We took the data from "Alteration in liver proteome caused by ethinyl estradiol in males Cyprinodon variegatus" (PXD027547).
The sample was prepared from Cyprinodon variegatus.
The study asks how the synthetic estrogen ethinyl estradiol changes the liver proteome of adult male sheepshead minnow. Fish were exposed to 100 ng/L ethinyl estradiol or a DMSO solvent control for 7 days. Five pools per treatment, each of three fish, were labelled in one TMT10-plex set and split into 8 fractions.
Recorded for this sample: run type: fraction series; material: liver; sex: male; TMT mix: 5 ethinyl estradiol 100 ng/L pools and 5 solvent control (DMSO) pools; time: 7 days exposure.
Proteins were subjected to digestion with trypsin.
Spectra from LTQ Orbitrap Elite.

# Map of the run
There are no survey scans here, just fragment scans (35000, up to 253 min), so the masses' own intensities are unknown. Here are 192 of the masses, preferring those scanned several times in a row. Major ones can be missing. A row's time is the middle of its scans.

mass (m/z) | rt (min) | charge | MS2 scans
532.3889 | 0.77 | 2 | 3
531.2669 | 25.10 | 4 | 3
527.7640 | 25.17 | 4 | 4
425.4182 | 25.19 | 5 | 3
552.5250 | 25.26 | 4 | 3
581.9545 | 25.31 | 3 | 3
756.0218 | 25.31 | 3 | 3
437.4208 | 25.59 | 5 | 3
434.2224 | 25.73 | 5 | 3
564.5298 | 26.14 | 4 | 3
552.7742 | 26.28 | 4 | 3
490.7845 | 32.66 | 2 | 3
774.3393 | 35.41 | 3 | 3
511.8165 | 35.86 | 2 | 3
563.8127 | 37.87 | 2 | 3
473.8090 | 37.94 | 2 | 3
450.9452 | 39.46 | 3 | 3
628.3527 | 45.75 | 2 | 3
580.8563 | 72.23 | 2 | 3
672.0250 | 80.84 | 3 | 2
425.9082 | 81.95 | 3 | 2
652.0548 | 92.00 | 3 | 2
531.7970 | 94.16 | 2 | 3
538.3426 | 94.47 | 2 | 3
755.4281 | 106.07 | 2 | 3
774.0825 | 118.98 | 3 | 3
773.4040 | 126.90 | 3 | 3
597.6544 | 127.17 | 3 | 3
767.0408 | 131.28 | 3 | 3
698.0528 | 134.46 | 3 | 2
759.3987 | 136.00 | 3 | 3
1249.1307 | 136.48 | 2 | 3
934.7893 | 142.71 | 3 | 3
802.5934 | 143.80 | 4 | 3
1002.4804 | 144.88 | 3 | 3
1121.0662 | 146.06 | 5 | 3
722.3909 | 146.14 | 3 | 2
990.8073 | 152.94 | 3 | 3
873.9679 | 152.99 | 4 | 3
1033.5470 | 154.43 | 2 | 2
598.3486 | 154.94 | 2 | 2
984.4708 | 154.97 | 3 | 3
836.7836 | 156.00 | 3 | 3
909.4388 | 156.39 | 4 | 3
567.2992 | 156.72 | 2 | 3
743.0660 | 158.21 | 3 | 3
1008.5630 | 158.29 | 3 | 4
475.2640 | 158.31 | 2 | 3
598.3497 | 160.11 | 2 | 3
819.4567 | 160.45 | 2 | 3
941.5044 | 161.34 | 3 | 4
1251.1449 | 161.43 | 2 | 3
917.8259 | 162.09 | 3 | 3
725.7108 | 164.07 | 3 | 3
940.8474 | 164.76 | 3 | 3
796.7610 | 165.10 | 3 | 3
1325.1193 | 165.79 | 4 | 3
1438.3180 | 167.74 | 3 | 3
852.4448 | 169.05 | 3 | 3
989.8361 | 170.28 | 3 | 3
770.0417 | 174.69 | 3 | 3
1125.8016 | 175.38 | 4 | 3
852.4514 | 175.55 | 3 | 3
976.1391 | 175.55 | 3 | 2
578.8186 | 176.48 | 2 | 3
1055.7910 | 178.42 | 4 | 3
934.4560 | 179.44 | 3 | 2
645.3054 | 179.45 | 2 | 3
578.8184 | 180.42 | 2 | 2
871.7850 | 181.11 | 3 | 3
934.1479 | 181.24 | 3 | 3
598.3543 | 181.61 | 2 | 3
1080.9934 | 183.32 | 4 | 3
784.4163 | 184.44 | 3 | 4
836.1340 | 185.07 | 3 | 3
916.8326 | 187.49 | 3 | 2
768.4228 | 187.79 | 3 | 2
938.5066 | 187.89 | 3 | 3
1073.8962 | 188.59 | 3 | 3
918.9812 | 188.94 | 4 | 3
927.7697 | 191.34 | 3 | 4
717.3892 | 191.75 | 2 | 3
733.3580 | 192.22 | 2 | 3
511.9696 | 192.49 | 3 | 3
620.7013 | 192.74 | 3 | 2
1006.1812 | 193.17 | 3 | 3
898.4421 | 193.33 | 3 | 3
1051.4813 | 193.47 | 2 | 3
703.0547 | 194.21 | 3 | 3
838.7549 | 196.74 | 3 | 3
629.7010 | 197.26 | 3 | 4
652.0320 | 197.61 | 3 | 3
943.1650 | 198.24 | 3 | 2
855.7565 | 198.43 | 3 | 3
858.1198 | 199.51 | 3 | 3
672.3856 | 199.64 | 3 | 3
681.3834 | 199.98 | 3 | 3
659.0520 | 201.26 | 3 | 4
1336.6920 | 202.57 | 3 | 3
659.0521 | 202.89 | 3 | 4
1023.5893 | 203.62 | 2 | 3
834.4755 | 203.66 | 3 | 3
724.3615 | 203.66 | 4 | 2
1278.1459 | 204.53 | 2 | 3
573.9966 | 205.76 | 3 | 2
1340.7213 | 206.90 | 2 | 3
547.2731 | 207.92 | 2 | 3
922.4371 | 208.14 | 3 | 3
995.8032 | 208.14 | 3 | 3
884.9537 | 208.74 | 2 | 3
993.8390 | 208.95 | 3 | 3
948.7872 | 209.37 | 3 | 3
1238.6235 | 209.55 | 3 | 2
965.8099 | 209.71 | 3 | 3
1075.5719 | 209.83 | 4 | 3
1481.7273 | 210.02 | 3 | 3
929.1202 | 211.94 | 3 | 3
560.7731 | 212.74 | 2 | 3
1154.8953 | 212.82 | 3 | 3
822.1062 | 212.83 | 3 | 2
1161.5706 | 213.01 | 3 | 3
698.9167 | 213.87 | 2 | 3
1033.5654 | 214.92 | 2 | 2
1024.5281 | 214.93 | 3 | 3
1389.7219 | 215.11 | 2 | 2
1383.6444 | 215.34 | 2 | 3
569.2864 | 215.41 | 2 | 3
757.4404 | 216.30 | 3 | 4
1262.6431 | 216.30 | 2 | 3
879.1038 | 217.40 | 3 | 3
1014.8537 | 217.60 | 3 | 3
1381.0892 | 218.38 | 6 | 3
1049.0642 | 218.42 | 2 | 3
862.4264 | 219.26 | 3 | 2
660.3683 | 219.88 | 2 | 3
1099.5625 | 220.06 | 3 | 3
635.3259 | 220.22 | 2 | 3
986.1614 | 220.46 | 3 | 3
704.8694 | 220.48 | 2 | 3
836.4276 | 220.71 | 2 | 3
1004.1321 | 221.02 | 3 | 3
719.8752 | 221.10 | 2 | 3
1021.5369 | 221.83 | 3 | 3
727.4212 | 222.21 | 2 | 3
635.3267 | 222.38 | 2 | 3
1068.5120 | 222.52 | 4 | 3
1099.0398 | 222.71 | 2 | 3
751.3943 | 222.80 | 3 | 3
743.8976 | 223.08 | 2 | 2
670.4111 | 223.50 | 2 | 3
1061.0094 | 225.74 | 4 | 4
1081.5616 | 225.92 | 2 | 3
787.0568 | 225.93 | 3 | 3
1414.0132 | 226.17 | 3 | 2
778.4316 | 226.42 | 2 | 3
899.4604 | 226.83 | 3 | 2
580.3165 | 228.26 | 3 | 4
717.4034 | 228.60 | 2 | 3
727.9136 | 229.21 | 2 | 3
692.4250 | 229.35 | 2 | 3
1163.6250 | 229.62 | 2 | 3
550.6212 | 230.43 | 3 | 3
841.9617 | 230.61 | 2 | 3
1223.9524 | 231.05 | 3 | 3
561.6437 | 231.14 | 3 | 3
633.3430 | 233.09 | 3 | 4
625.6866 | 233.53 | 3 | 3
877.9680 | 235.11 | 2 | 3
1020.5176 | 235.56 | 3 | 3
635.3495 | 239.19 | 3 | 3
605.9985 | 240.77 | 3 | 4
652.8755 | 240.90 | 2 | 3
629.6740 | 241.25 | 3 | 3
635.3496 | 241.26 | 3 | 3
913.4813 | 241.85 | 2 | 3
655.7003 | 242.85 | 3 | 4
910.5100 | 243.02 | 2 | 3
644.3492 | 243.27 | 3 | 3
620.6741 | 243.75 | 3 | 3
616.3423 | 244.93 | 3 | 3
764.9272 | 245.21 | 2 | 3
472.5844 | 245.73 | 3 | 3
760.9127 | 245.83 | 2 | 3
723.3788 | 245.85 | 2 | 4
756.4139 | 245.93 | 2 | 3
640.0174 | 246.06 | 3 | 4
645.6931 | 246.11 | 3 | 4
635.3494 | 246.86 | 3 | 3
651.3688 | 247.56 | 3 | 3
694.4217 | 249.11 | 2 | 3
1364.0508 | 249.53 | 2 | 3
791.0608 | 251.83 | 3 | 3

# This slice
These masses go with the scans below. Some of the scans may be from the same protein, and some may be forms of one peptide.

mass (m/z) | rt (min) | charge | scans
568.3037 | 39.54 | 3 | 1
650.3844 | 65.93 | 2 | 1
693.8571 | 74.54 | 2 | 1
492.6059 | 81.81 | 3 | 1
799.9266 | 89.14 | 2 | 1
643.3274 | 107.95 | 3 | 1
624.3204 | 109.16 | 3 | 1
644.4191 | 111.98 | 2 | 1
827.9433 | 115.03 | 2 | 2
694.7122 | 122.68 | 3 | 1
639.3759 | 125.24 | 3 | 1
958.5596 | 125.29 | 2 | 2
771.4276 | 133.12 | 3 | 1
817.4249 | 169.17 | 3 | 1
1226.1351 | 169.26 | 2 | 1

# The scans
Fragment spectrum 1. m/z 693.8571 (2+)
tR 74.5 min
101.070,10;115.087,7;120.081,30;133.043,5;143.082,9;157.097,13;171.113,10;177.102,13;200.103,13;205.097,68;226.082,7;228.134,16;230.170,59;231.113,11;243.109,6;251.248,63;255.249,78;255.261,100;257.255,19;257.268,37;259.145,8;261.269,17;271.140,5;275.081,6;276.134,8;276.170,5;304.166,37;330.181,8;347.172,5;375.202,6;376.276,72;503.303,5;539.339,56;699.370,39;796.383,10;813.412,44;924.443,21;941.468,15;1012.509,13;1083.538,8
Explained peaks: y1+ +K[+229.1629] at 376.276; y2+ +Y at 539.339; y3+ +C[+57.0215] at 699.370; y4+ +N at 813.412; y5+ +Q at 941.468; y6+ +A at 1012.509; y7+ +A at 1083.538; b2+ +FG at 205.097; b3+ +V at 304.166; b4+ +A at 375.202; y4-NH3+ at 796.383; y5-NH3+ at 924.443; a2+ at 177.102; a3+ at 276.170; internal AA-CO at 115.087; internal AA at 143.082; internal GV at 157.097; internal VA at 171.113; internal AQ at 200.103; internal GVA at 228.134; internal QN at 243.109; internal AAQ at 271.140; internal NC[+57.0215] at 275.081; Imm-Q at 101.070; Imm-F at 120.081; Imm-C(cam) at 133.043; intact tag at 230.170
Sequence: FGVAAQNC[+57.0215]YK[+229.1629]
Estimated confidence: very strong, 99%

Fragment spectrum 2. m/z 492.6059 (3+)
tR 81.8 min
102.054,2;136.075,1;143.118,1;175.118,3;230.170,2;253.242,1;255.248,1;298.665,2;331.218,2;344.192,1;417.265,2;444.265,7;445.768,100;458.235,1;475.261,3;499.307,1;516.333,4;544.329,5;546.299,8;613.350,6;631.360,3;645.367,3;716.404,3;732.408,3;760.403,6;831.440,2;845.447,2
Explained peaks: y1+ +R at 175.118; y4+ +NSV at 475.261; y5+ +A at 546.299; y6+ +V at 645.367; y7+ +A at 716.404; y8+ +E at 845.447; b1+ +[+229.1629]-T at 331.218; b3+ +NV at 544.329; b4+ +S at 631.360; b5+ +E at 760.403; b6+ +A at 831.440; y3-NH3+ at 344.192; y4-NH3+ at 458.235; b4-H2O+ at 613.350; a2+ at 417.265; a3+ at 516.333; a5+ at 732.408; Imm-E at 102.054; intact tag at 230.170
Sequence: [+229.1629]-TNVSEAVANSVR
Estimated confidence: very strong, 99%

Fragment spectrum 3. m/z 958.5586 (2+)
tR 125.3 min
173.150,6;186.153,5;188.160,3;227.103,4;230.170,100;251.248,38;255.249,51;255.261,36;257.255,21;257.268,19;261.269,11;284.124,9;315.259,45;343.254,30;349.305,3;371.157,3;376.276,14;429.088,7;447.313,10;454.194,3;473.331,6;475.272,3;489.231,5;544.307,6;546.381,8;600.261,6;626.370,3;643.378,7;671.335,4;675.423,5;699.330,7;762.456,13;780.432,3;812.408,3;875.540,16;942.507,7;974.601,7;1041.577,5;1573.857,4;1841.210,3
Explained peaks: y1+ +K[+229.1629] at 376.276; y2+ +A at 447.313; y3+ +V at 546.381; y4+ +E at 675.423; y5+ +S at 762.456; y6+ +L at 875.540; y7+ +V at 974.601; y13+ at 1573.857; b1+ +[+229.1629]-I at 343.254; b4+ +PGE at 626.370; b7+ +STQ at 942.507; b8+ +V at 1041.577; a1+ at 315.259; internal PGE at 284.124; internal PGES at 371.157; internal PGESTQ at 600.261; intact tag at 230.170
Sequence: [+229.1629]-IPGESTQVLSEVAK[+229.1629]
Estimated confidence: very strong, 99%

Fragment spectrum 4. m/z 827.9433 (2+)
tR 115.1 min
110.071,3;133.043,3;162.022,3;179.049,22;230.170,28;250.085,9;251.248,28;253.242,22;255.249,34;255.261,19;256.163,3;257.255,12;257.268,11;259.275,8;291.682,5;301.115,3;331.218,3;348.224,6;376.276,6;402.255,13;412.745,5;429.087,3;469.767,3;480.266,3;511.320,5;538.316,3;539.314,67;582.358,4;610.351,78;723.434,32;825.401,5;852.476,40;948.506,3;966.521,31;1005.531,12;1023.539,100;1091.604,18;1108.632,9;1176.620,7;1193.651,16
Explained peaks: y1+ +C[+57.0215] at 179.049; y2+ +A at 250.085; b1+ +[+229.1629]-T at 331.218; b2+ +A at 402.255; b3+ +H at 539.314; b4+ +A at 610.351; b5+ +L at 723.434; b6+ +E at 852.476; b7+ +N at 966.521; b8+ +G at 1023.539; b10+ +LG at 1193.651; b7-H2O+ at 948.506; b8-H2O+ at 1005.531; b10-NH3+ at 1176.620; a3+ at 511.320; a4+ at 582.358; internal ENG at 301.115; Imm-H at 110.071; Imm-C(cam) at 133.043; intact tag at 230.170
Sequence: [+229.1629]-TAHALENGLGVIAC[+57.0215]
Estimated confidence: very strong, 99%

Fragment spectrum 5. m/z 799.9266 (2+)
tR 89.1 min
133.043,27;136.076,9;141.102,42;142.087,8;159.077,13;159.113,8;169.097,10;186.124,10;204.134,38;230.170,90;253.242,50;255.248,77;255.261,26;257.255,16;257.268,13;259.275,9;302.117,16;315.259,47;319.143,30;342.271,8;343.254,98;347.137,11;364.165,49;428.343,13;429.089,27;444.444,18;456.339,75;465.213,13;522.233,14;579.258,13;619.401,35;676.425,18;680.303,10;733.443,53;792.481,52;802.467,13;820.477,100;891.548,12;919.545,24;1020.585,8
Explained peaks: b1+ +[+229.1629]-I at 343.254; b2+ +I at 456.339; b3+ +Y at 619.401; b4+ +G at 676.425; b5+ +G at 733.443; b6+ +S at 820.477; b7+ +V at 919.545; b8+ +T at 1020.585; b6-H2O+ at 802.467; a1+ at 315.259; a2+ at 428.343; a6+ at 792.481; a7+ at 891.548; internal TG at 159.077; Imm-C(cam) at 133.043; Imm-Y at 136.076; intact tag at 230.170
Sequence: [+229.1629]-IIYGGSVTGANC[+57.0215]R isolated at M+2
Estimated confidence: very strong, 99%

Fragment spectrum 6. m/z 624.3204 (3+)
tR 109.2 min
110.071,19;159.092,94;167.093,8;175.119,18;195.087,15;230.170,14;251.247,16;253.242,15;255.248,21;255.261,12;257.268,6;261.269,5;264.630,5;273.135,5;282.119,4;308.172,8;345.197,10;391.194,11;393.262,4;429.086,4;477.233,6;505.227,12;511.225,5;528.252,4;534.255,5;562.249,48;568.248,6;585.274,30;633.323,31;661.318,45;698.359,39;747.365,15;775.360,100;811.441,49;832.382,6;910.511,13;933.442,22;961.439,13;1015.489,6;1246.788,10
Explained peaks: y1+ +R at 175.119; y3+ +SE at 391.194; y4+ +H at 528.252; y4++ at 264.630; y5+ +G at 585.274; y6+ +L at 698.359; y7+ +I at 811.441; y8+ +V at 910.511; b1+ +[+229.1629]-D at 345.197; b2+ +C[+57.0215] at 505.227; b3+ +G at 562.249; b4+ +V at 661.318; b5+ +N at 775.360; b6+ +W at 961.439; y4-NH3+ at 511.225; y5-NH3+ at 568.248; a2+ at 477.233; a3+ at 534.255; a4+ at 633.323; a5+ at 747.365; a6+ at 933.442; internal GH-CO at 167.093; internal GH at 195.087; internal GHS at 282.119; internal LGH at 308.172; Imm-H at 110.071; Imm-W at 159.092; intact tag at 230.170
Sequence: [+229.1629]-DC[+57.0215]GVNWVILGHSER
Estimated confidence: very strong, 99%

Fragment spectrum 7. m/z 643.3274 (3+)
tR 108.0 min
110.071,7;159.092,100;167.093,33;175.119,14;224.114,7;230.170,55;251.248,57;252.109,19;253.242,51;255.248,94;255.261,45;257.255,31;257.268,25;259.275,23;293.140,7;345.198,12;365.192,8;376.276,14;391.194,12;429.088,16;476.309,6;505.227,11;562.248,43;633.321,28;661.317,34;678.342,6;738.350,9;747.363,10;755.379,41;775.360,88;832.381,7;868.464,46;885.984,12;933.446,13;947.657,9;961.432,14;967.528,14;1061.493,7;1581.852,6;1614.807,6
Compared with scan 6, this peptide measures about 57.02 Da heavier. Shared peaks include that scan's b1+, b2+, b3+, b4+, b5+, b6+, y1+ and y3+. Shifted by that mass, divided by the ion's charge: scan 6's y4++ to 293.140, y6+ to 755.379, y7+ to 868.464, y8+ to 967.528.
Explained peaks: y1+ +R at 175.119; y3+ +SE at 391.194; y4++ +H[+57.0215] at 293.140; y6+ +LG at 755.379; y7+ +I at 868.464; y8+ +V at 967.528; b1+ +[+229.1629]-D at 345.198; b2+ +C[+57.0215] at 505.227; b3+ +G at 562.248; b4+ +V at 661.317; b5+ +N at 775.360; b6+ +W at 961.432; y6-NH3+ at 738.350; a4+ at 633.321; a5+ at 747.363; a6+ at 933.446; internal GH[+57.0215]-CO at 224.114; internal GH[+57.0215] at 252.109; internal LGH[+57.0215] at 365.192; Imm-H at 110.071; Imm-W at 159.092; intact tag at 230.170
Sequence: [+229.1629]-DC[+57.0215]GVNWVILGH[+57.0215]SER
Estimated confidence: moderate, 70%

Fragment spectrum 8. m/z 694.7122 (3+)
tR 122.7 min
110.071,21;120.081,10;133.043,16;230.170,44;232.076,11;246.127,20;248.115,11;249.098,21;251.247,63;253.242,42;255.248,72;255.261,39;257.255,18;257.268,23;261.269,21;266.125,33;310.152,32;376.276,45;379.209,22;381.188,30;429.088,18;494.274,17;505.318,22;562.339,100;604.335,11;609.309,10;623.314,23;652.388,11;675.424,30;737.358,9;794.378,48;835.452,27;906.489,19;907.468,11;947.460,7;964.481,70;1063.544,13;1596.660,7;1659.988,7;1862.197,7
Explained peaks: y1+ +K[+229.1629] at 376.276; y2+ +E at 505.318; y3+ +G at 562.339; y4+ +I at 675.424; y5+ +C[+57.0215] at 835.452; y6+ +A at 906.489; b3+ +TAH at 310.152; b4+ +A at 381.188; b5+ +L at 494.274; b6+ +E at 623.314; b7+ +N at 737.358; b8+ +G at 794.378; b9+ +L at 907.468; b10+ +G at 964.481; b11+ +V at 1063.544; b10-NH3+ at 947.460; internal AC[+57.0215] at 232.076; Imm-H at 110.071; Imm-C(cam) at 133.043; intact tag at 230.170
Sequence: TAHALENGLGVIAC[+57.0215]IGEK[+229.1629]
Estimated confidence: very strong, 99%

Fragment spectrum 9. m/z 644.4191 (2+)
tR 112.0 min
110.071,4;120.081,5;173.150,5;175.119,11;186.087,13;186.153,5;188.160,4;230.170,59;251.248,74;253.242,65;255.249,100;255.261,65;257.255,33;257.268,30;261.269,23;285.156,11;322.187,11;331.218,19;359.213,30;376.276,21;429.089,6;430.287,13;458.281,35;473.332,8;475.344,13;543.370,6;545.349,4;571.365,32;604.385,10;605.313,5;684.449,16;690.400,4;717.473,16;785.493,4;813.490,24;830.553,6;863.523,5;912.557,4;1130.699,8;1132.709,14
Explained peaks: y1+ +K[+229.1629] at 376.276; y2+ +V at 475.344; y3+ +E at 604.385; y4+ +L at 717.473; y5+ +I at 830.553; b1+ +[+229.1629]-E at 359.213; b2+ +V at 458.281; b3+ +I at 571.365; b4+ +L at 684.449; b5+ +E at 813.490; b6+ +V at 912.557; a1+ at 331.218; a2+ at 430.287; a3+ at 543.370; a5+ at 785.493; intact tag at 230.170
Sequence: [+229.1629]-EVILEVK[+229.1629]
Estimated confidence: very strong, 99%

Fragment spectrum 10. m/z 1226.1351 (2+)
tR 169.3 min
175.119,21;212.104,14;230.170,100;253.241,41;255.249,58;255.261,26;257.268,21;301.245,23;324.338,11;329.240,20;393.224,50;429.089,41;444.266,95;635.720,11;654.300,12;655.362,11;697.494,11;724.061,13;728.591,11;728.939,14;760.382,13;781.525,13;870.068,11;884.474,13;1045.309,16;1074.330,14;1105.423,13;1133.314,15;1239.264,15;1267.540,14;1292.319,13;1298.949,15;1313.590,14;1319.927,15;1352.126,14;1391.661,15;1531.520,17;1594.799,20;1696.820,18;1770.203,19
Explained peaks: y1+ +R at 175.119; y3+ +FA at 393.224; b1+ +[+229.1629]-V at 329.240; b2+ +D at 444.266; b4+ +PN at 655.362; a1+ at 301.245; intact tag at 230.170
Sequence: [+229.1629]-VDPNVEVVC[+57.0215]GAPSIYLDFAR isolated at M+1
Estimated confidence: strong, 85%

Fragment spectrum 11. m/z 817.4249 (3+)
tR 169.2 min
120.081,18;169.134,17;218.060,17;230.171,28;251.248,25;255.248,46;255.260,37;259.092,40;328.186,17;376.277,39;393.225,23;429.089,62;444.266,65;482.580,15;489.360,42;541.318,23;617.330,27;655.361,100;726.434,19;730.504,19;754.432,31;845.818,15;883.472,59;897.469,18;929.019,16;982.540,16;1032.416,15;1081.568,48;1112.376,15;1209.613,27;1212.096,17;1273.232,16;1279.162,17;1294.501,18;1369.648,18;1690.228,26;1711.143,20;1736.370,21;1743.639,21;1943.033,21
Explained peaks: y3+ +FAR at 393.225; y9+ at 1081.568; y11+ +GA at 1209.613; y12+ +C[+57.0215] at 1369.648; b2+ +[+229.1629]-VD at 444.266; b3+ +P at 541.318; b4+ +N at 655.361; b5+ +V at 754.432; b6+ +E at 883.472; b7+ +V at 982.540; b16+ at 1943.033; a5+ at 726.434; internal C[+57.0215]G at 218.060; internal VEV at 328.186; Imm-F at 120.081; intact tag at 230.171
Sequence: [+229.1629]-VDPNVEVVC[+57.0215]GAPSIYLDFAR
Estimated confidence: very strong, 99%

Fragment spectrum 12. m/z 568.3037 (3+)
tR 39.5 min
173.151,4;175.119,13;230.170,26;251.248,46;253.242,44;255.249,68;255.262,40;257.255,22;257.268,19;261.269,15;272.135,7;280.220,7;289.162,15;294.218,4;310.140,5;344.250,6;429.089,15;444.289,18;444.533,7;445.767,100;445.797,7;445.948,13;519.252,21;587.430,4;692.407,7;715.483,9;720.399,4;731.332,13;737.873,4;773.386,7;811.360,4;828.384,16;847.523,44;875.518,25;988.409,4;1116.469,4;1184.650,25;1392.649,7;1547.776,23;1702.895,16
Explained peaks: y1+ +R at 175.119; y2+ +N at 289.162; y4+ +TE at 519.252; y6+ +PD at 731.332; y7+ +P at 828.384; y8+ +C[+57.0215] at 988.409; y9+ +Q at 1116.469; b1+ +[+229.1629]-K[+229.1629] at 587.430; b1++ at 294.218; b2+ +Q at 715.483; b3+ +C[+57.0215] at 875.518; b6+ +PPD at 1184.650; y2-NH3+ at 272.135; y7-NH3+ at 811.360; a3+ at 847.523; prec+ at 1702.895; internal PPD at 310.140; intact tag at 230.170
Sequence: [+229.1629]-K[+229.1629]QC[+57.0215]PPDTENR
Estimated confidence: very strong, 99%

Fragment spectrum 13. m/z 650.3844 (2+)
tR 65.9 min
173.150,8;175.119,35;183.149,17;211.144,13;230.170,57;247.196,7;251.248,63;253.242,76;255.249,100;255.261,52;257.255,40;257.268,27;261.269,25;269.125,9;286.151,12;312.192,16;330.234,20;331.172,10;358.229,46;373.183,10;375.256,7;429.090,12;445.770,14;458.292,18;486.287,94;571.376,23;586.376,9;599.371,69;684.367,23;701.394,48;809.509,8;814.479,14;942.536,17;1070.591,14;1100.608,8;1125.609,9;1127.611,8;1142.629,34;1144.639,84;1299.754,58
Explained peaks: y1+ +R at 175.119; y6+ at 701.394; y7+ +I at 814.479; y8+ +Q at 942.536; b1+ +[+229.1629]-Q at 358.229; b2+ +Q at 486.287; b3+ +I at 599.371; b5+ +PI at 809.509; y2-NH3+ at 286.151; y3-NH3+ at 373.183; y6-NH3+ at 684.367; a1+ at 330.234; a2+ at 458.292; a3+ at 571.376; prec+ at 1299.754; internal PIT at 312.192; intact tag at 230.170
Sequence: [+229.1629]-QQIPITSQR
Estimated confidence: very strong, 99%

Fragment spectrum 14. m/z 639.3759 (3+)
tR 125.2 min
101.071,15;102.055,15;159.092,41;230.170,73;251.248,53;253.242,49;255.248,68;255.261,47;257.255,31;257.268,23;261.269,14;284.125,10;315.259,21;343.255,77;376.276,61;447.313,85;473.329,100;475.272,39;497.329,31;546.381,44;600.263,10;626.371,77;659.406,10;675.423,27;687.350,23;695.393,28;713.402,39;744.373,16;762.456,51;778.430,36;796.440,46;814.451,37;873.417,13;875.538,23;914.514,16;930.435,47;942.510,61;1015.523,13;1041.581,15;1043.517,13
The same neutral mass as scan 3, at another charge and at about the same time. The peaks in common include that scan's b7+, b8+, y1+, y2+, y3+, y4+, y5+ and y6+.
Explained peaks: y1+ +K[+229.1629] at 376.276; y2+ +A at 447.313; y3+ +V at 546.381; y4+ +E at 675.423; y5+ +S at 762.456; y6+ +L at 875.538; b1+ +[+229.1629]-I at 343.255; b3+ +PG at 497.329; b4+ +E at 626.371; b5+ +S at 713.402; b6+ +T at 814.451; b7+ +Q at 942.510; b8+ +V at 1041.581; y13-H2O++ at 778.430; b5-H2O+ at 695.393; b6-H2O+ at 796.440; a1+ at 315.259; a7+ at 914.514; internal PGE at 284.125; internal PGESTQ at 600.263; Imm-Q at 101.071; Imm-E at 102.055; intact tag at 230.170
Sequence: [+229.1629]-IPGESTQVLSEVAK[+229.1629]
Estimated confidence: very strong, 99%

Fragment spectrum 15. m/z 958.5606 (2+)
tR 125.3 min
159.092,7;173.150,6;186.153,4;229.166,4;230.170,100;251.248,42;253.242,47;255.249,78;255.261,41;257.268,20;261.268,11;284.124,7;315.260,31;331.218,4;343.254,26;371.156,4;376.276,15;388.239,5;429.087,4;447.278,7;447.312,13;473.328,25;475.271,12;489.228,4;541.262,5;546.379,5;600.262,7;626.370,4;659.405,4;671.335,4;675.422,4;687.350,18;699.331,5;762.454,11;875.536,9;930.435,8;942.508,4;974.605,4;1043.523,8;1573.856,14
Same neutral mass as scan 14, at another charge and at about the same time. Shared peaks include that scan's b4+, b7+, y1+, y2+, y3+, y4+, y5+ and y6+.
Explained peaks: y1+ +K[+229.1629] at 376.276; y2+ +A at 447.312; y3+ +V at 546.379; y4+ +E at 675.422; y5+ +S at 762.454; y6+ +L at 875.536; y7+ +V at 974.605; y13+ at 1573.856; b1+ +[+229.1629]-I at 343.254; b4+ +PGE at 626.370; b7+ +STQ at 942.508; a1+ at 315.260; internal PGE at 284.124; internal PGES at 371.156; internal PGESTQ at 600.262; intact tag at 230.170
Sequence: [+229.1629]-IPGESTQVLSEVAK[+229.1629]
Estimated confidence: very strong, 99%

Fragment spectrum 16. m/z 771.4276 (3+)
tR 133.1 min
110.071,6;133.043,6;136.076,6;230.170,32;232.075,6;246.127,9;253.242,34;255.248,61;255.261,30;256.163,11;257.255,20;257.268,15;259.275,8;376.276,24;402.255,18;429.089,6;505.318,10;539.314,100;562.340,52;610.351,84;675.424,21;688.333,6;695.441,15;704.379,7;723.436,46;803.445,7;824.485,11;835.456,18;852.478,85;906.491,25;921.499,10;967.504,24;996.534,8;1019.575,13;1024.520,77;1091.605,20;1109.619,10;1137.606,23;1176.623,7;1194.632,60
Relative to scan 8, the neutral mass is about 230.15 Da heavier. Shared peaks include that scan's y1+, y2+, y3+, y4+, y5+ and y6+. Shifted by that mass: that scan's b7+ to 967.504, b8+ to 1024.520, b9+ to 1137.606, b10+ to 1194.632.
Explained peaks: y1+ +K[+229.1629] at 376.276; y2+ +E at 505.318; y3+ +G at 562.340; y4+ +I at 675.424; y5+ +C[+57.0215] at 835.456; y6+ +A at 906.491; y7+ +I at 1019.575; b2+ +[+229.1629]-TA at 402.255; b3+ +H at 539.314; b4+ +A at 610.351; b5+ +L at 723.436; b6+ +E at 852.478; b7+ +N[+0.9840] at 967.504; b8+ +G at 1024.520; b9+ +L at 1137.606; b10+ +G at 1194.632; b10-H2O+ at 1176.623; a5+ at 695.441; a6+ at 824.485; a8+ at 996.534; a9+ at 1109.619; internal AC[+57.0215] at 232.075; Imm-H at 110.071; Imm-C(cam) at 133.043; intact tag at 230.170
Sequence: [+229.1629]-TAHALEN[+0.9840]GLGVIAC[+57.0215]IGEK[+229.1629]
Estimated confidence: very strong, 99%

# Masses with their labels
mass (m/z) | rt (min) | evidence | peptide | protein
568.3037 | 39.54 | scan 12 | [+229.1629]-K[+229.1629]QC[+57.0215]PPDTENR | Syntrophin alpha 1 (A0A3Q2FEF8)
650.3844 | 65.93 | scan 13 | [+229.1629]-QQIPITSQR | omega-amidase (A0A3Q2FXU1)
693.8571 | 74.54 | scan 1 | FGVAAQNC[+57.0215]YK[+229.1629] | Triosephosphate isomerase (A0A3Q2DJX4)
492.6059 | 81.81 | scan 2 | [+229.1629]-TNVSEAVANSVR | Triosephosphate isomerase (A0A3Q2DJX4)
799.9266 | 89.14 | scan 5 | [+229.1629]-IIYGGSVTGANC[+57.0215]R isolated at M+2 | a variant or close relative of Triosephosphate isomerase (A0A3Q2DJX4)
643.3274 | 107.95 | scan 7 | [+229.1629]-DC[+57.0215]GVNWVILGH[+57.0215]SER (uncertain) | Triosephosphate isomerase (A0A3Q2DJX4), if the peptide is right
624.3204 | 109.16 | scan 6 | [+229.1629]-DC[+57.0215]GVNWVILGHSER | Triosephosphate isomerase (A0A3Q2DJX4)
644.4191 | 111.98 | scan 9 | [+229.1629]-EVILEVK[+229.1629] | Syntrophin alpha 1 (A0A3Q2FEF8)
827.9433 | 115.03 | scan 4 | [+229.1629]-TAHALENGLGVIAC[+57.0215] | Triosephosphate isomerase (A0A3Q2DJX4)
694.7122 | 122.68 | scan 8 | TAHALENGLGVIAC[+57.0215]IGEK[+229.1629] | Triosephosphate isomerase (A0A3Q2DJX4)
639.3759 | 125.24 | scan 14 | [+229.1629]-IPGESTQVLSEVAK[+229.1629] | omega-amidase (A0A3Q2FXU1)
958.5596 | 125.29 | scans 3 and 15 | [+229.1629]-IPGESTQVLSEVAK[+229.1629] | omega-amidase (A0A3Q2FXU1)
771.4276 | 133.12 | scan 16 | [+229.1629]-TAHALEN[+0.9840]GLGVIAC[+57.0215]IGEK[+229.1629] | Triosephosphate isomerase (A0A3Q2DJX4)
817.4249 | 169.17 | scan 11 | [+229.1629]-VDPNVEVVC[+57.0215]GAPSIYLDFAR | Triosephosphate isomerase (A0A3Q2DJX4)
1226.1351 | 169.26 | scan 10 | [+229.1629]-VDPNVEVVC[+57.0215]GAPSIYLDFAR isolated at M+1 | Triosephosphate isomerase (A0A3Q2DJX4)

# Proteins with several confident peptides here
- Scans 1, 2, 4, 5, 6, 8, 10, 11 and 16: 7 peptides of Triosephosphate isomerase (A0A3Q2DJX4) or of its close relatives. Scan 7 may belong here too.
- Scans 3, 13, 14 and 15: 2 peptides of omega-amidase (A0A3Q2FXU1). These scans cover residues 68-81 and 263-271 of its 283 residues.
- Scans 9 and 12: 2 peptides of Syntrophin alpha 1 (A0A3Q2FEF8). These scans cover residues 152-158 and 213-222 of its 487 residues.